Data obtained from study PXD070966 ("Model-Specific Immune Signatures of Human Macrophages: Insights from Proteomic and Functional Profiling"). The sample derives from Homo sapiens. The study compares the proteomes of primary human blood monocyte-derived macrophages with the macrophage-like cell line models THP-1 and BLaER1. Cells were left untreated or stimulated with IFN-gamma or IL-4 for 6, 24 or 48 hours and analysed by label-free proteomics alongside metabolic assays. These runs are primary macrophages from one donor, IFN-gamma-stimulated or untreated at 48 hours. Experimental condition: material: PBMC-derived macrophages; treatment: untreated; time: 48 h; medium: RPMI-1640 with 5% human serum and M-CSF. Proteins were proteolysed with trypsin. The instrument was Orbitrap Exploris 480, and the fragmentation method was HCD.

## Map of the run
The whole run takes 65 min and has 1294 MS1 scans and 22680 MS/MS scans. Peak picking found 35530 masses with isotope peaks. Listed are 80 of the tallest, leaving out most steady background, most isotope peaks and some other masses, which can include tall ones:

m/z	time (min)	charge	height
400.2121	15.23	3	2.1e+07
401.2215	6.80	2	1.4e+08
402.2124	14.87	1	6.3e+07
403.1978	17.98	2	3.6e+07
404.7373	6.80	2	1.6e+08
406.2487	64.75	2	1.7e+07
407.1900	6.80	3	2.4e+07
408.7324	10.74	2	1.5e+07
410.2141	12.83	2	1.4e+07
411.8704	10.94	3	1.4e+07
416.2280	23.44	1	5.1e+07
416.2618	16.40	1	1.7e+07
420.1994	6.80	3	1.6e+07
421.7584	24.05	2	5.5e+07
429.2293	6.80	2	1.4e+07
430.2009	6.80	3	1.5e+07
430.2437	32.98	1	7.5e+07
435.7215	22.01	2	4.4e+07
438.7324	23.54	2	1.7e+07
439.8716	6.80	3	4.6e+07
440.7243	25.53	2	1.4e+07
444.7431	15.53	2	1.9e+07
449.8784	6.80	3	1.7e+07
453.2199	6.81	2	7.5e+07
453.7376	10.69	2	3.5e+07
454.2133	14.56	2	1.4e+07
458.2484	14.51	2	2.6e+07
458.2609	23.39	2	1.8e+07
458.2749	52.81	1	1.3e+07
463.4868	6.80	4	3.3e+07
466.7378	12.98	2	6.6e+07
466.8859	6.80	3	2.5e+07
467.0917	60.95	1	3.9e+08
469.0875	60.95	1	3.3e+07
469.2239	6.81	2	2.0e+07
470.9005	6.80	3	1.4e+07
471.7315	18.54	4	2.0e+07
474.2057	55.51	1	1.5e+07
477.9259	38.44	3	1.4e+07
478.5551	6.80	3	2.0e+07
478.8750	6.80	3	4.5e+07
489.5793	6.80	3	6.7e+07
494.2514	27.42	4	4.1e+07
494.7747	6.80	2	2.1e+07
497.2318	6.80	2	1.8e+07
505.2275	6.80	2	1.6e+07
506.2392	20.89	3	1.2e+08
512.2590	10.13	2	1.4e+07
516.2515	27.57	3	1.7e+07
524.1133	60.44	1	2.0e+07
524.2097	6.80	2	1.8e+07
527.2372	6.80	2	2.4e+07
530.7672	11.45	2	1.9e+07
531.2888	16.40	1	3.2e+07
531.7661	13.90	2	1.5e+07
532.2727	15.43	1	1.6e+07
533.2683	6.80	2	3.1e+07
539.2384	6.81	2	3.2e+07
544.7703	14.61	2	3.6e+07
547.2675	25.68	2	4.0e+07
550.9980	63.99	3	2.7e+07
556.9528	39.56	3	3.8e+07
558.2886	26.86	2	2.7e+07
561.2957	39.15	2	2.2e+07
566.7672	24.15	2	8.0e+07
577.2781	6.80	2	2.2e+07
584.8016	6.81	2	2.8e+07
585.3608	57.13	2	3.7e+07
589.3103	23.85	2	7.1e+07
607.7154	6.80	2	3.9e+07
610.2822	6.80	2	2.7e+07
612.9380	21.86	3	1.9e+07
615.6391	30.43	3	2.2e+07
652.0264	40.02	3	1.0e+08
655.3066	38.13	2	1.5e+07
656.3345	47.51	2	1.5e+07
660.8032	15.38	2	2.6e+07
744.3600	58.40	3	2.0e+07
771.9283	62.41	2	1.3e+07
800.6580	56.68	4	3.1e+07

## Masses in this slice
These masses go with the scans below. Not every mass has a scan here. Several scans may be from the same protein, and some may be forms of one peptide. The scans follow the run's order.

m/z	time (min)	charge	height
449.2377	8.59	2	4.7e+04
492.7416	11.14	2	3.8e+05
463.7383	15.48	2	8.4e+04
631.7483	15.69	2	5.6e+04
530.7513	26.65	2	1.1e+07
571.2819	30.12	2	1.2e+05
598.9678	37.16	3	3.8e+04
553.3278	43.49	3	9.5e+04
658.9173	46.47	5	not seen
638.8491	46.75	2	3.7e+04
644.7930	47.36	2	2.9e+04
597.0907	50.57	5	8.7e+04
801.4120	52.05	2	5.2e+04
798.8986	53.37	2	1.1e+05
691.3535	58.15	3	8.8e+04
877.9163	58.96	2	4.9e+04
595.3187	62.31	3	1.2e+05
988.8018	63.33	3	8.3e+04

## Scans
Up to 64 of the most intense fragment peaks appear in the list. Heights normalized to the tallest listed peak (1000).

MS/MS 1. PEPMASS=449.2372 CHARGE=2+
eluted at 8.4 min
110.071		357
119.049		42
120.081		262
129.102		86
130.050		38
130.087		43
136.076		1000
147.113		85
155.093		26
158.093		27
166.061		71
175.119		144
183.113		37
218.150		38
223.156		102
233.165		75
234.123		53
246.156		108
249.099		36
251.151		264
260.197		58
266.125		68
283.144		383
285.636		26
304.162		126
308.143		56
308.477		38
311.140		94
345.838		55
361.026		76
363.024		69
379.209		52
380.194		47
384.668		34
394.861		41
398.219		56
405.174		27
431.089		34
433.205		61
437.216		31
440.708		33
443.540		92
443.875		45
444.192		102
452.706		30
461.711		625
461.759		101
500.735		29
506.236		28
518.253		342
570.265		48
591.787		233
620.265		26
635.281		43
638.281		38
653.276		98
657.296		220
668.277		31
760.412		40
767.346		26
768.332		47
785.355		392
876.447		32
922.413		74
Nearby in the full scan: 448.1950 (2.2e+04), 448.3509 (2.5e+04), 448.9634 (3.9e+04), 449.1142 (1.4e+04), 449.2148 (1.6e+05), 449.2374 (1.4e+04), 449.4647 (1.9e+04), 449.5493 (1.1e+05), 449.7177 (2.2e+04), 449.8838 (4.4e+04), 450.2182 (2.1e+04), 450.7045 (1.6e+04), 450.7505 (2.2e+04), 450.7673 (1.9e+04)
Leading candidate: HLEEELK
Conf.: doubtful, 35%
Lower-ranked matches: HLEEEIK [doubtful, 35%]
The I/L forms fit the peaks equally well.
From: High affinity immunoglobulin gamma Fc receptor I (FCGR1A, P12314) (or a close relative), if the peptide is right
Fragment assignments (first sequence): 110.071 imm. H | 129.102 y1-H2O | 130.087 y1-NH3 | 147.113 y1 | 223.156 a2 | 251.151 b2 | 260.197 y2 | 380.194 b3 | 620.265 b5-H2O | 638.281 b5 | 760.412 y6

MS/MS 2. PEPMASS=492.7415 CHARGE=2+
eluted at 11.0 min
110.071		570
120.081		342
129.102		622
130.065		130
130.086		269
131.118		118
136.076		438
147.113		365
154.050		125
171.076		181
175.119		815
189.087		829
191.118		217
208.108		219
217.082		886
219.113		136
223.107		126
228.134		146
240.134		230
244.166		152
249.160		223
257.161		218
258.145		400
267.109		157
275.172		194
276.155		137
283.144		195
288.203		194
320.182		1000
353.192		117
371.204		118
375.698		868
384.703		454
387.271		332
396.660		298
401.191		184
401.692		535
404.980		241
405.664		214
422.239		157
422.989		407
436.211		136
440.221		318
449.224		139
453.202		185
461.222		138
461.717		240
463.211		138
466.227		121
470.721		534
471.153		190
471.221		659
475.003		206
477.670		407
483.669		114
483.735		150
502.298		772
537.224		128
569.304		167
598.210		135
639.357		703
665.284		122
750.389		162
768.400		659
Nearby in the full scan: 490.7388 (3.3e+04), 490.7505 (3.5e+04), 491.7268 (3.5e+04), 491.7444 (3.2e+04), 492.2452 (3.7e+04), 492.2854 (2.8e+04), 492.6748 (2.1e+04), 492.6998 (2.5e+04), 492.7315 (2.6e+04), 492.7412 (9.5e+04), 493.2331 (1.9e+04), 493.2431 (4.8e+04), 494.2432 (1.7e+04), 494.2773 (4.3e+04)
Leading candidate: SEEHDVLR
Conf.: confident, 99%
Lower-ranked matches: none close
From: Hematopoietic lineage cell-specific protein (HCLS1, P14317)
Fragment assignments: 110.071 imm. H | 175.119 y1 | 189.087 a2 | 217.082 b2 | 267.109 int. EH | 288.203 y2 | 320.182 y5++ | 375.698 y6-H2O++ | 384.703 y6++ | 387.271 y3 | 440.221 y7-H2O++ | 449.224 y7++ | 483.735 precursor-H2O++ | 502.298 y4 | 598.210 b5 | 639.357 y5 | 750.389 y6-H2O | 768.400 y6

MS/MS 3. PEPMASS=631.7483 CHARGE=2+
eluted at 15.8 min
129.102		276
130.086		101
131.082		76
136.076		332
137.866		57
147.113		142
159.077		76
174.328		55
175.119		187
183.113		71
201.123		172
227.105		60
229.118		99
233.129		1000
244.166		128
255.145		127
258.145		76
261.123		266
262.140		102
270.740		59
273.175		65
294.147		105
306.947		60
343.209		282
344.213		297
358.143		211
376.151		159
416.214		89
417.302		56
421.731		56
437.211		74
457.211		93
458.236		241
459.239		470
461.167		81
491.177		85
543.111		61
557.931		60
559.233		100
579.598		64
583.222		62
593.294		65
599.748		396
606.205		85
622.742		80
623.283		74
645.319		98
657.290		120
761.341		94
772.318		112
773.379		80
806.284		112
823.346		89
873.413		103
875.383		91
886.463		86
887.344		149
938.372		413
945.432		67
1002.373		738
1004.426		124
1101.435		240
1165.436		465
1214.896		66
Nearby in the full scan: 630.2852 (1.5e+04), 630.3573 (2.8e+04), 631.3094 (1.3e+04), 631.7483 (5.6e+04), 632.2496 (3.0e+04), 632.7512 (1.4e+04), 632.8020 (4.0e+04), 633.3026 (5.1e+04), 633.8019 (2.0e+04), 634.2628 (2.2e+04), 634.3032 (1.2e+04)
Leading candidate: PYDDDAEYM[Oxidation]K
Conf.: confident, 99%
Lower-ranked matches: none close
From: Protein flightless-1 homolog (FLII, Q13045)
Fragment assignments: 129.102 y1-H2O | 130.086 y1-NH3 | 136.076 imm. Y | 147.113 y1 | 233.129 a2 | 261.123 b2 | 294.147 y2 | 358.143 b3-H2O | 376.151 b3 | 457.211 y3 | 491.177 b4 | 583.222 y9++ | 593.294 y5-CH4SO | 599.748 precursor-CH4SO++ | 606.205 b5 | 622.742 precursor-H2O++ | 657.290 y5 | 772.318 y6 | 806.284 b7 | 823.346 y7-CH4SO | 887.344 y7 | 938.372 y8-CH4SO | 1002.373 y8 | 1101.435 y9-CH4SO | 1165.436 y9

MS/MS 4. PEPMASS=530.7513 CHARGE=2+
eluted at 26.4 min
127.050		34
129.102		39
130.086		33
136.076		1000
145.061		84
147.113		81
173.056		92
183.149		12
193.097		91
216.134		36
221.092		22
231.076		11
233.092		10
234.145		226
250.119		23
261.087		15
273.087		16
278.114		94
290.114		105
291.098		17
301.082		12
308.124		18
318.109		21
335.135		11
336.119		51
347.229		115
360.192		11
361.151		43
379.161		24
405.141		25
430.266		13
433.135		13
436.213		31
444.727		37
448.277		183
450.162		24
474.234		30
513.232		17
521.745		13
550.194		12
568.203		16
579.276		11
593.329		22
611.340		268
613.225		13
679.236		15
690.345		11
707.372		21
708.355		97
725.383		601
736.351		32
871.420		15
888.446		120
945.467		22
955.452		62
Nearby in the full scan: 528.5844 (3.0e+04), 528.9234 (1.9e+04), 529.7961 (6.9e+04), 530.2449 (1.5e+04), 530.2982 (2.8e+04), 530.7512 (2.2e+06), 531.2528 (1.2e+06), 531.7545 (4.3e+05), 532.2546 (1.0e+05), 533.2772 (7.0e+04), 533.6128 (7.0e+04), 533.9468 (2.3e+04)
Leading candidate: DGYNYTLSK
Conf.: confident, 99%
Lower-ranked matches: none close
From: Protein S100-A11 (S100A11, P31949)
Fragment assignments: 129.102 y1-H2O | 130.086 y1-NH3 | 136.076 imm. Y | 145.061 a2 | 147.113 y1 | 173.056 b2 | 193.097 int. GY-CO | 216.134 y2-H2O | 221.092 int. GY | 234.145 y2 | 250.119 int. YN-CO | 278.114 int. YN | 308.124 a3 | 318.109 b3-H2O | 335.135 int. GYN | 336.119 b3 | 347.229 y3 | 361.151 int. NYT-H2O | 379.161 int. NYT | 430.266 y4-H2O | 433.135 b4-NH3 | 436.213 y7-NH3++ | 444.727 y7++ | 448.277 y4 | 450.162 b4 | 521.745 precursor-H2O++ | 593.329 y5-H2O | 611.340 y5 | 613.225 b5 | 707.372 y6-H2O | 708.355 y6-NH3 | 725.383 y6 | 871.420 y7-NH3 | 888.446 y7 | 945.467 y8

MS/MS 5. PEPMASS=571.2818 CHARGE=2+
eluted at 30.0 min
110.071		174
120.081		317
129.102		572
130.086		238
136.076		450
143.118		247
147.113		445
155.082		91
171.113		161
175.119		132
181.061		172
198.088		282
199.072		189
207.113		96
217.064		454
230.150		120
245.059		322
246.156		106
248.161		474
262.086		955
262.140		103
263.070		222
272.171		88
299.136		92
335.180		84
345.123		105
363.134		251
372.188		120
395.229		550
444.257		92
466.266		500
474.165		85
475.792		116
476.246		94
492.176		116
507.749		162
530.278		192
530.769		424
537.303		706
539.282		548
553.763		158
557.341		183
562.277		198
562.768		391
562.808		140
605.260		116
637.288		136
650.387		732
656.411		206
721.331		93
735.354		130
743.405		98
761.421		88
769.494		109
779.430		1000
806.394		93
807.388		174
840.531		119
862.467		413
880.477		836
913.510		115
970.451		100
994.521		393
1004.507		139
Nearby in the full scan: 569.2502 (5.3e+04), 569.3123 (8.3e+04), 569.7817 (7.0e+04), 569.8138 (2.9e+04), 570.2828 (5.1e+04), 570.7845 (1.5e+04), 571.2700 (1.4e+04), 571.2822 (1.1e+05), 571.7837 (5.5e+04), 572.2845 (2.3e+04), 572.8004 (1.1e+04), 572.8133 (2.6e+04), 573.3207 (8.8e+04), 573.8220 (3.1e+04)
Leading candidate: M[Oxidation]NTELAAFTK
Conf.: confident, 99%
Lower-ranked matches: none close
From: Protein S100-A11 (S100A11, P31949)
Fragment assignments: 120.081 imm. F | 129.102 y1-H2O | 130.086 y1-NH3 | 147.113 y1 | 198.088 b2-CH4SO | 230.150 y2-H2O | 245.059 b2-NH3 | 248.161 y2 | 262.086 b2 | 299.136 b3-CH4SO | 345.123 b3-H2O | 363.134 b3 | 395.229 y3 | 466.266 y4 | 474.165 b4-H2O | 492.176 b4 | 537.303 y5 | 539.282 precursor-CH4SO++ | 562.277 precursor-H2O++ | 562.768 precursor-NH3++ | 605.260 b5 | 650.387 y6 | 761.421 y7-H2O | 779.430 y7 | 862.467 y8-H2O | 880.477 y8 | 994.521 y9

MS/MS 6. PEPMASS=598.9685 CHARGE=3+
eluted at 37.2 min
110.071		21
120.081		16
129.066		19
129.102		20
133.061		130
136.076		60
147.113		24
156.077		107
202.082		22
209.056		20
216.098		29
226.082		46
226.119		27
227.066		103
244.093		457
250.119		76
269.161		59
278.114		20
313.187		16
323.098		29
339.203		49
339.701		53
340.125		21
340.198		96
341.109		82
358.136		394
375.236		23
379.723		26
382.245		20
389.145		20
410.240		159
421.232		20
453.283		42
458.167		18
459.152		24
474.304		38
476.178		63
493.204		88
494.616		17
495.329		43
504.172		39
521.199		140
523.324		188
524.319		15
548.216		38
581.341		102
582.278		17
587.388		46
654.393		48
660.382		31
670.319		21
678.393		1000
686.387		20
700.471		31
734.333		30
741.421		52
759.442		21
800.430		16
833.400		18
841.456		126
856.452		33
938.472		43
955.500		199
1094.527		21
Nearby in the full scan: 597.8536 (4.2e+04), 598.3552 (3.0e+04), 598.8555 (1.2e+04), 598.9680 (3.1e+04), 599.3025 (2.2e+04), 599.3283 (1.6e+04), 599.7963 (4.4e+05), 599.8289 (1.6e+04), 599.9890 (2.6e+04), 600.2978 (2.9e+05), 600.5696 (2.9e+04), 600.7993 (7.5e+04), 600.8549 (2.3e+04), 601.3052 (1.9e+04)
Leading candidate: M[Oxidation]M[Oxidation]SGHVEYQILVVTR
Conf.: fairly confident, 90%
Lower-ranked matches: none close
From: HCLS1-binding protein 3 (HS1BP3, Q53T59)
Fragment assignments: 110.071 imm. H | 136.076 imm. Y | 375.236 y3 | 474.304 y4 | 548.216 b9++ | 587.388 y5 | 700.471 y6

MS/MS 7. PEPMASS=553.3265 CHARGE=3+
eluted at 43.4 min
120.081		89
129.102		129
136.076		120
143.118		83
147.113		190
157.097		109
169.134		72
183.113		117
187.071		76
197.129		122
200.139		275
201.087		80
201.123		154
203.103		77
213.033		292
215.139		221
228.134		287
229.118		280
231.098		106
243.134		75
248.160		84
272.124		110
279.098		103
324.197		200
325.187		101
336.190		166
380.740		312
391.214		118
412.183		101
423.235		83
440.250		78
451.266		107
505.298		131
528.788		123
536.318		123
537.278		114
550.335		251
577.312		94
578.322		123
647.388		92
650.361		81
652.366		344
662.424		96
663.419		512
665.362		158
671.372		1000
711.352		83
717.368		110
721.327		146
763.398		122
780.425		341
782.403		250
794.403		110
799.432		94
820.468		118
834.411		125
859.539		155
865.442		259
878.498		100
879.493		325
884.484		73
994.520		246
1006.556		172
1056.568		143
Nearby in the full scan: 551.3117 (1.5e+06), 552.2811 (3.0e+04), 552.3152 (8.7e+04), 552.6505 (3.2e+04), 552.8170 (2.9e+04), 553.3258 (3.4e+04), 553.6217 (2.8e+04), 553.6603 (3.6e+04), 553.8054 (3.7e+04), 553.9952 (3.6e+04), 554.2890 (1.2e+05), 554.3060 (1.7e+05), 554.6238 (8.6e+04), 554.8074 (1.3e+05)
Leading candidate: ISHLVLPVQPENALK
Conf.: confident, 99%
Lower-ranked matches: none close
From: Torsin-1A-interacting protein 1 (TOR1AIP1, Q5JTV8)
Fragment assignments: 129.102 y1-H2O | 147.113 y1 | 183.113 b2-H2O | 201.123 b2 | 325.187 int. PVQ | 336.190 y6++ | 380.740 b7++ | 391.214 y7-H2O++ | 412.183 int. PENA | 451.266 b4 | 550.335 b5 | 663.419 b6 | 671.372 y6 | 782.403 y7-NH3 | 799.432 y7 | 859.539 b8

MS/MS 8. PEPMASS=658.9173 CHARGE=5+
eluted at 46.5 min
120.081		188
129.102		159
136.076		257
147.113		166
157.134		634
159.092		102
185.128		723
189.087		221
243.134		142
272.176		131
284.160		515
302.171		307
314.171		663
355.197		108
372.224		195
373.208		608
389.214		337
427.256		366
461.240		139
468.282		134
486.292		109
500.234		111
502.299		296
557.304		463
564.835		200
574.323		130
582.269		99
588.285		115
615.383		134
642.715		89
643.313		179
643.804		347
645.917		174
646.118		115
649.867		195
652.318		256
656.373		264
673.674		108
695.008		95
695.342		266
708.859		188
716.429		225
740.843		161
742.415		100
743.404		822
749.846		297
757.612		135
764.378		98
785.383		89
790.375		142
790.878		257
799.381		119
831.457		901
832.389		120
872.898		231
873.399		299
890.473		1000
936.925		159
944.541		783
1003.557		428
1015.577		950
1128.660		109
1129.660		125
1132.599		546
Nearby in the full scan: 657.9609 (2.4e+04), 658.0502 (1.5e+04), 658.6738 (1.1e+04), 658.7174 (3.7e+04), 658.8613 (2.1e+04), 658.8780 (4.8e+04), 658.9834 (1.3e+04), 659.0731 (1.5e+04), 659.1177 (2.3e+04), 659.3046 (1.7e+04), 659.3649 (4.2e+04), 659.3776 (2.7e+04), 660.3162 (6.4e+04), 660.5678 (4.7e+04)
Leading candidate: VYAHIYHQHFDSVM[Oxidation]QLQEEAHLNTSFK picked at isotope +2
Conf.: fairly confident, 90%
Lower-ranked matches: none close
From: MOB kinase activator 1A (MOB1A, Q9H8S9)
Fragment assignments: 120.081 imm. F | 129.102 y1-H2O | 136.076 imm. Y | 147.113 y1 | 355.197 y6++ | 500.234 b12+++ | 582.269 b14+++ | 588.285 y10++ | 643.313 y11-H2O++ | 643.804 y11-NH3++ | 652.318 y11++ | 708.859 y12++ | 740.843 b12-H2O++ | 749.846 b12++ | 764.378 y13-NH3++ | 790.375 b13-H2O++ | 790.878 b13-H2O++ 13C | 799.381 b13++ | 872.898 b14++ | 873.399 b14++ 13C | 936.925 b15++

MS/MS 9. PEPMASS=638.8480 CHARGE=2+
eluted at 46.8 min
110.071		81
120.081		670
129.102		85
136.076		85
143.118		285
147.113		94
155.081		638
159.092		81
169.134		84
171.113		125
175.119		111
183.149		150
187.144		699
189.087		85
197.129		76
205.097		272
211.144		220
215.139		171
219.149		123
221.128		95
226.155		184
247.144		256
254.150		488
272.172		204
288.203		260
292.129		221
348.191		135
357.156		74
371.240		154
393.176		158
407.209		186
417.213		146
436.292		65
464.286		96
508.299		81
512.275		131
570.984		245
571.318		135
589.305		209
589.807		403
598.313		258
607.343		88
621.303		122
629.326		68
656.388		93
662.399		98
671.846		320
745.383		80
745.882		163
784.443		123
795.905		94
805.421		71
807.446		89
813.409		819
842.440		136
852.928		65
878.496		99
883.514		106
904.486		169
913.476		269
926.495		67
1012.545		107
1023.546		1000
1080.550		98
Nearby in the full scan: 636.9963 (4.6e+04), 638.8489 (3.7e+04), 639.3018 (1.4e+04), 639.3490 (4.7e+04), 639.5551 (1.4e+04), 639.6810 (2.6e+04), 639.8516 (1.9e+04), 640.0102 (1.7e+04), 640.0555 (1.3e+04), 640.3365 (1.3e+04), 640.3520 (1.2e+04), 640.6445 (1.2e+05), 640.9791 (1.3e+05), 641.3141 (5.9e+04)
Leading candidate: PGVPLPSPEDLR
Conf.: confident, 99%
Lower-ranked matches: none close
From: 1-phosphatidylinositol 4,5-bisphosphate phosphodiesterase beta-2 (PLCB2, Q00722)
Fragment assignments: 155.081 b2 | 175.119 y1 | 226.155 a3 | 254.150 b3 | 288.203 y2 | 407.209 y7++ | 436.292 a5 | 464.286 b5 | 512.275 y9++ | 629.326 y5 | 813.409 y7 | 926.495 y8 | 1023.546 y9

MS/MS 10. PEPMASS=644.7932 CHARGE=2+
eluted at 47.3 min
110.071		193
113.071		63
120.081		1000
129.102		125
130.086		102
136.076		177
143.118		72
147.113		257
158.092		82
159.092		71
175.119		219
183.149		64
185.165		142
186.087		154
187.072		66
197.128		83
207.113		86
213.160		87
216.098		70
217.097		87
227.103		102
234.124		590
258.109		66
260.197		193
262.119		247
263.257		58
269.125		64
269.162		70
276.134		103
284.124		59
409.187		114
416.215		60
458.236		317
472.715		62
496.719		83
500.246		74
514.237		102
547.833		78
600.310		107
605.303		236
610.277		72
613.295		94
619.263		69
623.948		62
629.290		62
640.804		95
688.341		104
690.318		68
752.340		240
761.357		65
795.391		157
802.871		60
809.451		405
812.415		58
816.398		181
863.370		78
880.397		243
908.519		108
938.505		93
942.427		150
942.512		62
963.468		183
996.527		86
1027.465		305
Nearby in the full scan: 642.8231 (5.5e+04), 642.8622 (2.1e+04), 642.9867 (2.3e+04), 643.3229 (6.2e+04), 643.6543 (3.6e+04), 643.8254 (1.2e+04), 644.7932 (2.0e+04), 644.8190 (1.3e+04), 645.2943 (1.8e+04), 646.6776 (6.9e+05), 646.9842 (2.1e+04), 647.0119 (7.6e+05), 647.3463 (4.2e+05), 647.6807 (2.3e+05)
Leading candidate: NFFQM[Oxidation]FPADR
Conf.: confident, 99%
Lower-ranked matches: none close
From: 1-phosphatidylinositol 4,5-bisphosphate phosphodiesterase beta-2 (PLCB2, Q00722)
Fragment assignments: 120.081 imm. F | 158.092 y1-NH3 | 175.119 y1 | 187.072 int. AD | 234.124 a2 | 262.119 b2 | 276.134 int. FQ | 284.124 int. PAD | 409.187 b3 | 458.236 y4 | 514.237 y8++ | 605.303 y5 | 688.341 y6-CH4SO | 752.340 y6 | 816.398 y7-CH4SO | 863.370 y7-NH3 | 880.397 y7 | 963.468 y8-CH4SO | 1027.465 y8

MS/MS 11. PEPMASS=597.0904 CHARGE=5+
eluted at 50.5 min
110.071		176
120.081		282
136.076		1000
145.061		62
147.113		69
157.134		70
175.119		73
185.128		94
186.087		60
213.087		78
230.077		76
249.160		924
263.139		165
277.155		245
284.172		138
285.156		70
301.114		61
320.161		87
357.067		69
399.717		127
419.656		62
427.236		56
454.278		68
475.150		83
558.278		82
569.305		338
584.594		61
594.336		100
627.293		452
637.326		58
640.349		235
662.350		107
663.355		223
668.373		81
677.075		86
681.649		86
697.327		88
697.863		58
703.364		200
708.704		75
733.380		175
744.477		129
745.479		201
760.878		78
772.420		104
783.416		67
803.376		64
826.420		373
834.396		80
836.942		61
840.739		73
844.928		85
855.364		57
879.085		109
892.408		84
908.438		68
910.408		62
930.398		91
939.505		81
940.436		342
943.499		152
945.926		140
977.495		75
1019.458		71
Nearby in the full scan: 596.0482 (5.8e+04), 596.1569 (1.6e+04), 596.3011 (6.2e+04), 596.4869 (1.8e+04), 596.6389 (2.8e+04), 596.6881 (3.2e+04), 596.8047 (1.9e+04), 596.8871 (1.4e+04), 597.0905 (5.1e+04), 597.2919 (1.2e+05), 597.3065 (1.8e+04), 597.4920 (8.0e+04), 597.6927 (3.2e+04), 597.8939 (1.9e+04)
Leading candidate: YIANLGHGLYPDM[Oxidation]DPEHVGAFVDAVHK
Conf.: confident, 99%
Lower-ranked matches: none close
From: Uroporphyrinogen decarboxylase (UROD, P06132)
Fragment assignments: 110.071 imm. H | 120.081 imm. F | 136.076 imm. Y | 147.113 y1 | 157.134 int. IA-CO | 185.128 int. IA | 186.087 int. AN | 213.087 int. PD | 249.160 a2 | 277.155 b2 | 284.172 y2 | 285.156 y5++ | 454.278 y4 | 475.150 int. PDM[Oxidation]D | 569.305 y5 | 627.293 y17+++ | 668.373 y6 | 681.649 y18+++ | 703.364 y13++ | 760.878 y14++ | 826.420 b8 | 834.396 y15++ | 840.739 y23+++ | 908.438 y17-CH4SO++ | 939.505 b9 | 940.436 y17++ | 943.499 y9

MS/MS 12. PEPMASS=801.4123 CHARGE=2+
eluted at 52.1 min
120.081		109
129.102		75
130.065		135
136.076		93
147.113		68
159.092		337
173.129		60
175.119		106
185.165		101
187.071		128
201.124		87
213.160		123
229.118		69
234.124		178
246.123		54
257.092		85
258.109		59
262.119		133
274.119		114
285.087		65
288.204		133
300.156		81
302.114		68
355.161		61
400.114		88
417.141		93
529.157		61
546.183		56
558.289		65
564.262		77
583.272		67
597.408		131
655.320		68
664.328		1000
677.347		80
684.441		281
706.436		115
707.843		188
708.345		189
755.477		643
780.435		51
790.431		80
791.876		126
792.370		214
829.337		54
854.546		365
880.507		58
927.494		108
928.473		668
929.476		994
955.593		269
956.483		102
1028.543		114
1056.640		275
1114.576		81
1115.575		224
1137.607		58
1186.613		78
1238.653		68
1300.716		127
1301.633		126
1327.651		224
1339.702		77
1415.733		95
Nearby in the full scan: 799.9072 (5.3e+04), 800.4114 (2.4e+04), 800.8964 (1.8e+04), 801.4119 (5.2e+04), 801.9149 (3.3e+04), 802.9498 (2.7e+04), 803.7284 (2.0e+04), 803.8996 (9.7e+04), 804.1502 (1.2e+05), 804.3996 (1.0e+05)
Leading candidate: WDDETTVASPVILR
Conf.: confident, 99%
Lower-ranked matches: none close
From: 1-phosphatidylinositol 4,5-bisphosphate phosphodiesterase beta-2 (PLCB2, Q00722)
Fragment assignments: 159.092 imm. W | 175.119 y1 | 274.119 a2 | 288.204 y2 | 302.114 b2 | 417.141 b3 | 546.183 b4 | 597.408 y5 | 684.441 y6 | 755.477 y7 | 829.337 b7-H2O | 854.546 y8 | 955.593 y9 | 1056.640 y10 | 1300.716 y12 | 1415.733 y13

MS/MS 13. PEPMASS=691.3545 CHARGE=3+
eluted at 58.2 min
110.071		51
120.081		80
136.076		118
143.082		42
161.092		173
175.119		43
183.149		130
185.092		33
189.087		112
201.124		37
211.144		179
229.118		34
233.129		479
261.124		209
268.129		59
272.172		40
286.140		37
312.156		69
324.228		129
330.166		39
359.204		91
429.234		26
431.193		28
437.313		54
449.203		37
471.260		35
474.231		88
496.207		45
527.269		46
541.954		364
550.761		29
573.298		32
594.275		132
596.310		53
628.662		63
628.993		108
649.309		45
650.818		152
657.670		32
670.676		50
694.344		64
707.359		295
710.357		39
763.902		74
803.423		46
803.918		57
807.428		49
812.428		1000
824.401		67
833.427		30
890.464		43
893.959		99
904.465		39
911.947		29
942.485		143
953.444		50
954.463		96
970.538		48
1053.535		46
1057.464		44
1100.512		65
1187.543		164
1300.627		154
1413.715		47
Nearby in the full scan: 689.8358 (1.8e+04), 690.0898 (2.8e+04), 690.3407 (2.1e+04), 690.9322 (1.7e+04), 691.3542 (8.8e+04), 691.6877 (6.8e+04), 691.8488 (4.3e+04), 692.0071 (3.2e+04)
Leading candidate: TSPYPIILSFENHVDSPR
Conf.: confident, 99%
Lower-ranked matches: none close
From: 1-phosphatidylinositol 4,5-bisphosphate phosphodiesterase beta-2 (PLCB2, Q00722)
Fragment assignments: 110.071 imm. H | 120.081 imm. F | 136.076 imm. Y | 161.092 a2 | 175.119 y1 | 183.149 int. PI-CO | 185.092 int. SP | 189.087 b2 | 201.124 int. LS | 211.144 int. PI | 233.129 int. PY-CO | 261.124 int. PY | 268.129 b3-H2O | 272.172 y2 | 286.140 b3 | 324.228 int. PII | 359.204 y3 | 431.193 b4-H2O | 437.313 int. PIIL | 449.203 b4 | 471.260 int. PYPI | 474.231 y4 | 550.761 y9++ | 573.298 y5 | 594.275 y10++ | 596.310 y15+++ | 628.662 y16+++ | 628.993 y16+++ 13C | 650.818 y11++ | 657.670 y17+++ | 707.359 y12++ | 710.357 y6 | 763.902 y13++ | 803.423 y14-H2O++ | 803.918 y14-NH3++ | 812.428 y14++ | 824.401 y7 | 893.959 y15++ | 942.485 y16++ | 953.444 y8 | 1100.512 y9 | 1187.543 y10 | 1300.627 y11 | 1413.715 y12

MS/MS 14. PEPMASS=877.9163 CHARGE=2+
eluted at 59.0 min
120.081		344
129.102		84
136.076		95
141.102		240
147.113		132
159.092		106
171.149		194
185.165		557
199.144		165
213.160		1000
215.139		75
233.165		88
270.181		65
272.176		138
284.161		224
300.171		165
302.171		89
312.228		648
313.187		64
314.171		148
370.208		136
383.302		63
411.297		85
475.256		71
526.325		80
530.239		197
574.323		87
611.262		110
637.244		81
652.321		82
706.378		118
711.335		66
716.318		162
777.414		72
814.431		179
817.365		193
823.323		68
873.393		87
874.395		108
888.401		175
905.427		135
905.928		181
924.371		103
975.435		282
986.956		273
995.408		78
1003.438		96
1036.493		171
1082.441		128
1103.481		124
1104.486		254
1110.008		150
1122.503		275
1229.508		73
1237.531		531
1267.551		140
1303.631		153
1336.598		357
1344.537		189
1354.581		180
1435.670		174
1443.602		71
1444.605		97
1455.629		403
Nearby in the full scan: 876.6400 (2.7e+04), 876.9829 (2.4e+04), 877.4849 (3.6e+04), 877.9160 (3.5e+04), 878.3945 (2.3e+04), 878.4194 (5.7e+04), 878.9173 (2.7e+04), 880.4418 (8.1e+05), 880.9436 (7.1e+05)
Leading candidate: LVVVDFSATWC[Carbamidomethyl]GP[Oxidation]C[Carbamidomethyl]K
Conf.: leaning, 70%
Lower-ranked matches: none close
From: Thioredoxin (TXN, P10599), if the peptide is right
Fragment assignments: 120.081 imm. F | 129.102 y1-H2O | 147.113 y1 | 159.092 imm. W | 185.165 a2 | 213.160 b2 | 312.228 b3 | 314.171 int. VVD | 383.302 a4 | 411.297 b4 | 526.325 b5 | 637.244 y5 | 823.323 y6 | 924.371 y7 | 995.408 y8 | 1082.441 y9 | 1229.508 y10 | 1344.537 y11 | 1443.602 y12 | 1444.605 y12 13C

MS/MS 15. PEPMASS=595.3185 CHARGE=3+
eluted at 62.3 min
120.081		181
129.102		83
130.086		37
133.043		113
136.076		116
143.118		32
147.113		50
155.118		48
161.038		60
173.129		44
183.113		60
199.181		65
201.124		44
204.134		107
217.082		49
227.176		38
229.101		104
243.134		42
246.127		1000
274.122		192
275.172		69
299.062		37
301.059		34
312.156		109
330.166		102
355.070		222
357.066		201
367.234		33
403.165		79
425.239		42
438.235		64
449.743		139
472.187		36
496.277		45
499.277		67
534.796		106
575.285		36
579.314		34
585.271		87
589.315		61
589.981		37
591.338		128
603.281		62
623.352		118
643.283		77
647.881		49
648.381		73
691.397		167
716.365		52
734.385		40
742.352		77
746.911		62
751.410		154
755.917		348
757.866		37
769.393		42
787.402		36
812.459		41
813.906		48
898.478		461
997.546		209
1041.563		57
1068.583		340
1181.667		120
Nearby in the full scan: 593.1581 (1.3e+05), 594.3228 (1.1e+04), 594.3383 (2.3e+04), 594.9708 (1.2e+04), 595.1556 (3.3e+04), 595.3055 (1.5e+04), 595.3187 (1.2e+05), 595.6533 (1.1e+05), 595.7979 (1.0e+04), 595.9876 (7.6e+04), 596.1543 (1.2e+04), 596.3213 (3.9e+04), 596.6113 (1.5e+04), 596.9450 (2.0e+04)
Leading candidate: C[Carbamidomethyl]IESLIAVFQK[Carbamidomethyl]YAGK
Conf.: fairly confident, 90%
Lower-ranked matches: none close
From: Protein S100-A11 (S100A11, P31949)
Fragment assignments: 120.081 imm. F | 129.102 y1-H2O | 130.086 y1-NH3 | 133.043 a1 | 136.076 imm. Y | 147.113 y1 | 173.129 int. SL-CO | 183.113 int. SL-H2O | 199.181 int. LI-CO | 201.124 int. SL | 204.134 y2 | 217.082 int. ES | 227.176 int. LI | 243.134 int. IE | 246.127 a2 | 274.122 b2 | 275.172 y3 | 312.156 int. IES-H2O | 330.166 int. IES | 403.165 b3 | 438.235 y4 | 449.743 y7++ | 472.187 b4-H2O | 499.277 y8++ | 534.796 y9++ | 575.285 a5 | 585.271 b5-H2O | 589.315 precursor-H2O+++ | 591.338 y10++ | 603.281 b5 | 623.352 y5 | 647.881 y11++ | 648.381 y11++ 13C | 691.397 y12++ | 716.365 b6 | 734.385 y6-NH3 | 746.911 y13-H2O++ | 751.410 y6 | 755.917 y13++ | 769.393 b7-H2O | 787.402 b7 | 812.459 y14++ | 898.478 y7 | 997.546 y8 | 1068.583 y9 | 1181.667 y10

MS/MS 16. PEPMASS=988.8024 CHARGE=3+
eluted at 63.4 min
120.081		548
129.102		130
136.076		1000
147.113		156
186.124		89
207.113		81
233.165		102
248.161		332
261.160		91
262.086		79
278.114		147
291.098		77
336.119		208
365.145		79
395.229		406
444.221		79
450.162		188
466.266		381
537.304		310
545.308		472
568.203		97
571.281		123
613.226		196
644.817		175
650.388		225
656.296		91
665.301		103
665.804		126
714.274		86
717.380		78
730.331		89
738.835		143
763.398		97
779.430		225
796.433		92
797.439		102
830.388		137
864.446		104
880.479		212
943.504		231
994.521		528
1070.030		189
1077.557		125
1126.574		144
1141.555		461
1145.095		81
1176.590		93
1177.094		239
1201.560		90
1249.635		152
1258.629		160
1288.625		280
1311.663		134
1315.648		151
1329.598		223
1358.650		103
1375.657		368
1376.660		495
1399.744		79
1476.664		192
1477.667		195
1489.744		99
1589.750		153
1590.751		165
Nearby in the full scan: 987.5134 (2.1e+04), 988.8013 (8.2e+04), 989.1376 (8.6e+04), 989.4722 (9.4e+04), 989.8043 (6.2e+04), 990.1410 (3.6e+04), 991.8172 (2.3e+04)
Relative to scan 5, this peptide measures about 1822.84 Da heavier. Recurring here: that scan's y2, y3, y4, y5, y6, y7, y8 and y9.
Leading candidate: DGYNYTLSK[Carbamidomethyl]TEFLSFM[Oxidation]NTELAAFTK
Conf.: leaning, 65%
Lower-ranked matches: none close
From: Protein S100-A11 (S100A11, P31949), if the peptide is right
Fragment assignments: 120.081 imm. F | 129.102 y1-H2O | 136.076 imm. Y | 147.113 y1 | 233.165 int. FL-CO | 248.161 y2 | 261.160 int. FL | 262.086 int. M[Oxidation]N | 278.114 int. YN | 336.119 b3 | 395.229 y3 | 450.162 b4 | 466.266 y4 | 537.304 y5 | 571.281 y10++ | 613.226 b5 | 644.817 y11++ | 650.388 y6 | 656.296 b11-H2O++ | 665.301 b11++ | 665.804 b11++ 13C | 714.274 b6 | 738.835 b12++ | 779.430 y7 | 830.388 b14-NH3++ | 880.479 y8 | 994.521 y9 | 1077.557 y10-CH4SO | 1141.555 y10 | 1176.590 y20++ | 1177.094 y20++ 13C | 1288.625 y11 | 1311.663 y12-CH4SO | 1329.598 b11 | 1375.657 y12 | 1376.660 y12 13C | 1476.664 b12 | 1477.667 b12 13C | 1589.750 b13 | 1590.751 b13 13C

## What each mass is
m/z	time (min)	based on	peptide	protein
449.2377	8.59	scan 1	HLEEELK (only a guess)	FCGR1A (or a close relative), if the peptide is right
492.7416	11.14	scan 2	SEEHDVLR	HCLS1
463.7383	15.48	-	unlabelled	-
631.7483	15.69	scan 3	PYDDDAEYM[Oxidation]K	FLII
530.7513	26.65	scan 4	DGYNYTLSK	S100A11
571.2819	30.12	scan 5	M[Oxidation]NTELAAFTK	S100A11
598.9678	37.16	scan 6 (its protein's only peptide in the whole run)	M[Oxidation]M[Oxidation]SGHVEYQILVVTR	HS1BP3 (rests on one peptide)
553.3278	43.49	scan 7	ISHLVLPVQPENALK	TOR1AIP1
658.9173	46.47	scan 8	VYAHIYHQHFDSVM[Oxidation]QLQEEAHLNTSFK picked at isotope +2	MOB1A
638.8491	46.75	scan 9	PGVPLPSPEDLR	PLCB2
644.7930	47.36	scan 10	NFFQM[Oxidation]FPADR	PLCB2
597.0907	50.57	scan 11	YIANLGHGLYPDM[Oxidation]DPEHVGAFVDAVHK	UROD
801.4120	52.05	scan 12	WDDETTVASPVILR	PLCB2
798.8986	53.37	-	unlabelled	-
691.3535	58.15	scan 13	TSPYPIILSFENHVDSPR	PLCB2
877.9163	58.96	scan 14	LVVVDFSATWC[Carbamidomethyl]GP[Oxidation]C[Carbamidomethyl]K (uncertain)	TXN, if the peptide is right
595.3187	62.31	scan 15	C[Carbamidomethyl]IESLIAVFQK[Carbamidomethyl]YAGK	S100A11
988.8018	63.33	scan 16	DGYNYTLSK[Carbamidomethyl]TEFLSFM[Oxidation]NTELAAFTK (uncertain)	S100A11, if the peptide is right

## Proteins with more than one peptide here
- Scans 4, 5 and 15: 3 peptides of Protein S100-A11 (S100A11, P31949). These scans cover residues 13-36 and 43-52 of its 105 residues. Scan 16 may belong here too.
- Scans 9, 10, 12 and 13: 4 peptides of 1-phosphatidylinositol 4,5-bisphosphate phosphodiesterase beta-2 (PLCB2, Q00722). These scans cover residues 26-39, 169-178, 398-415 and 444-455 of its 1185 residues.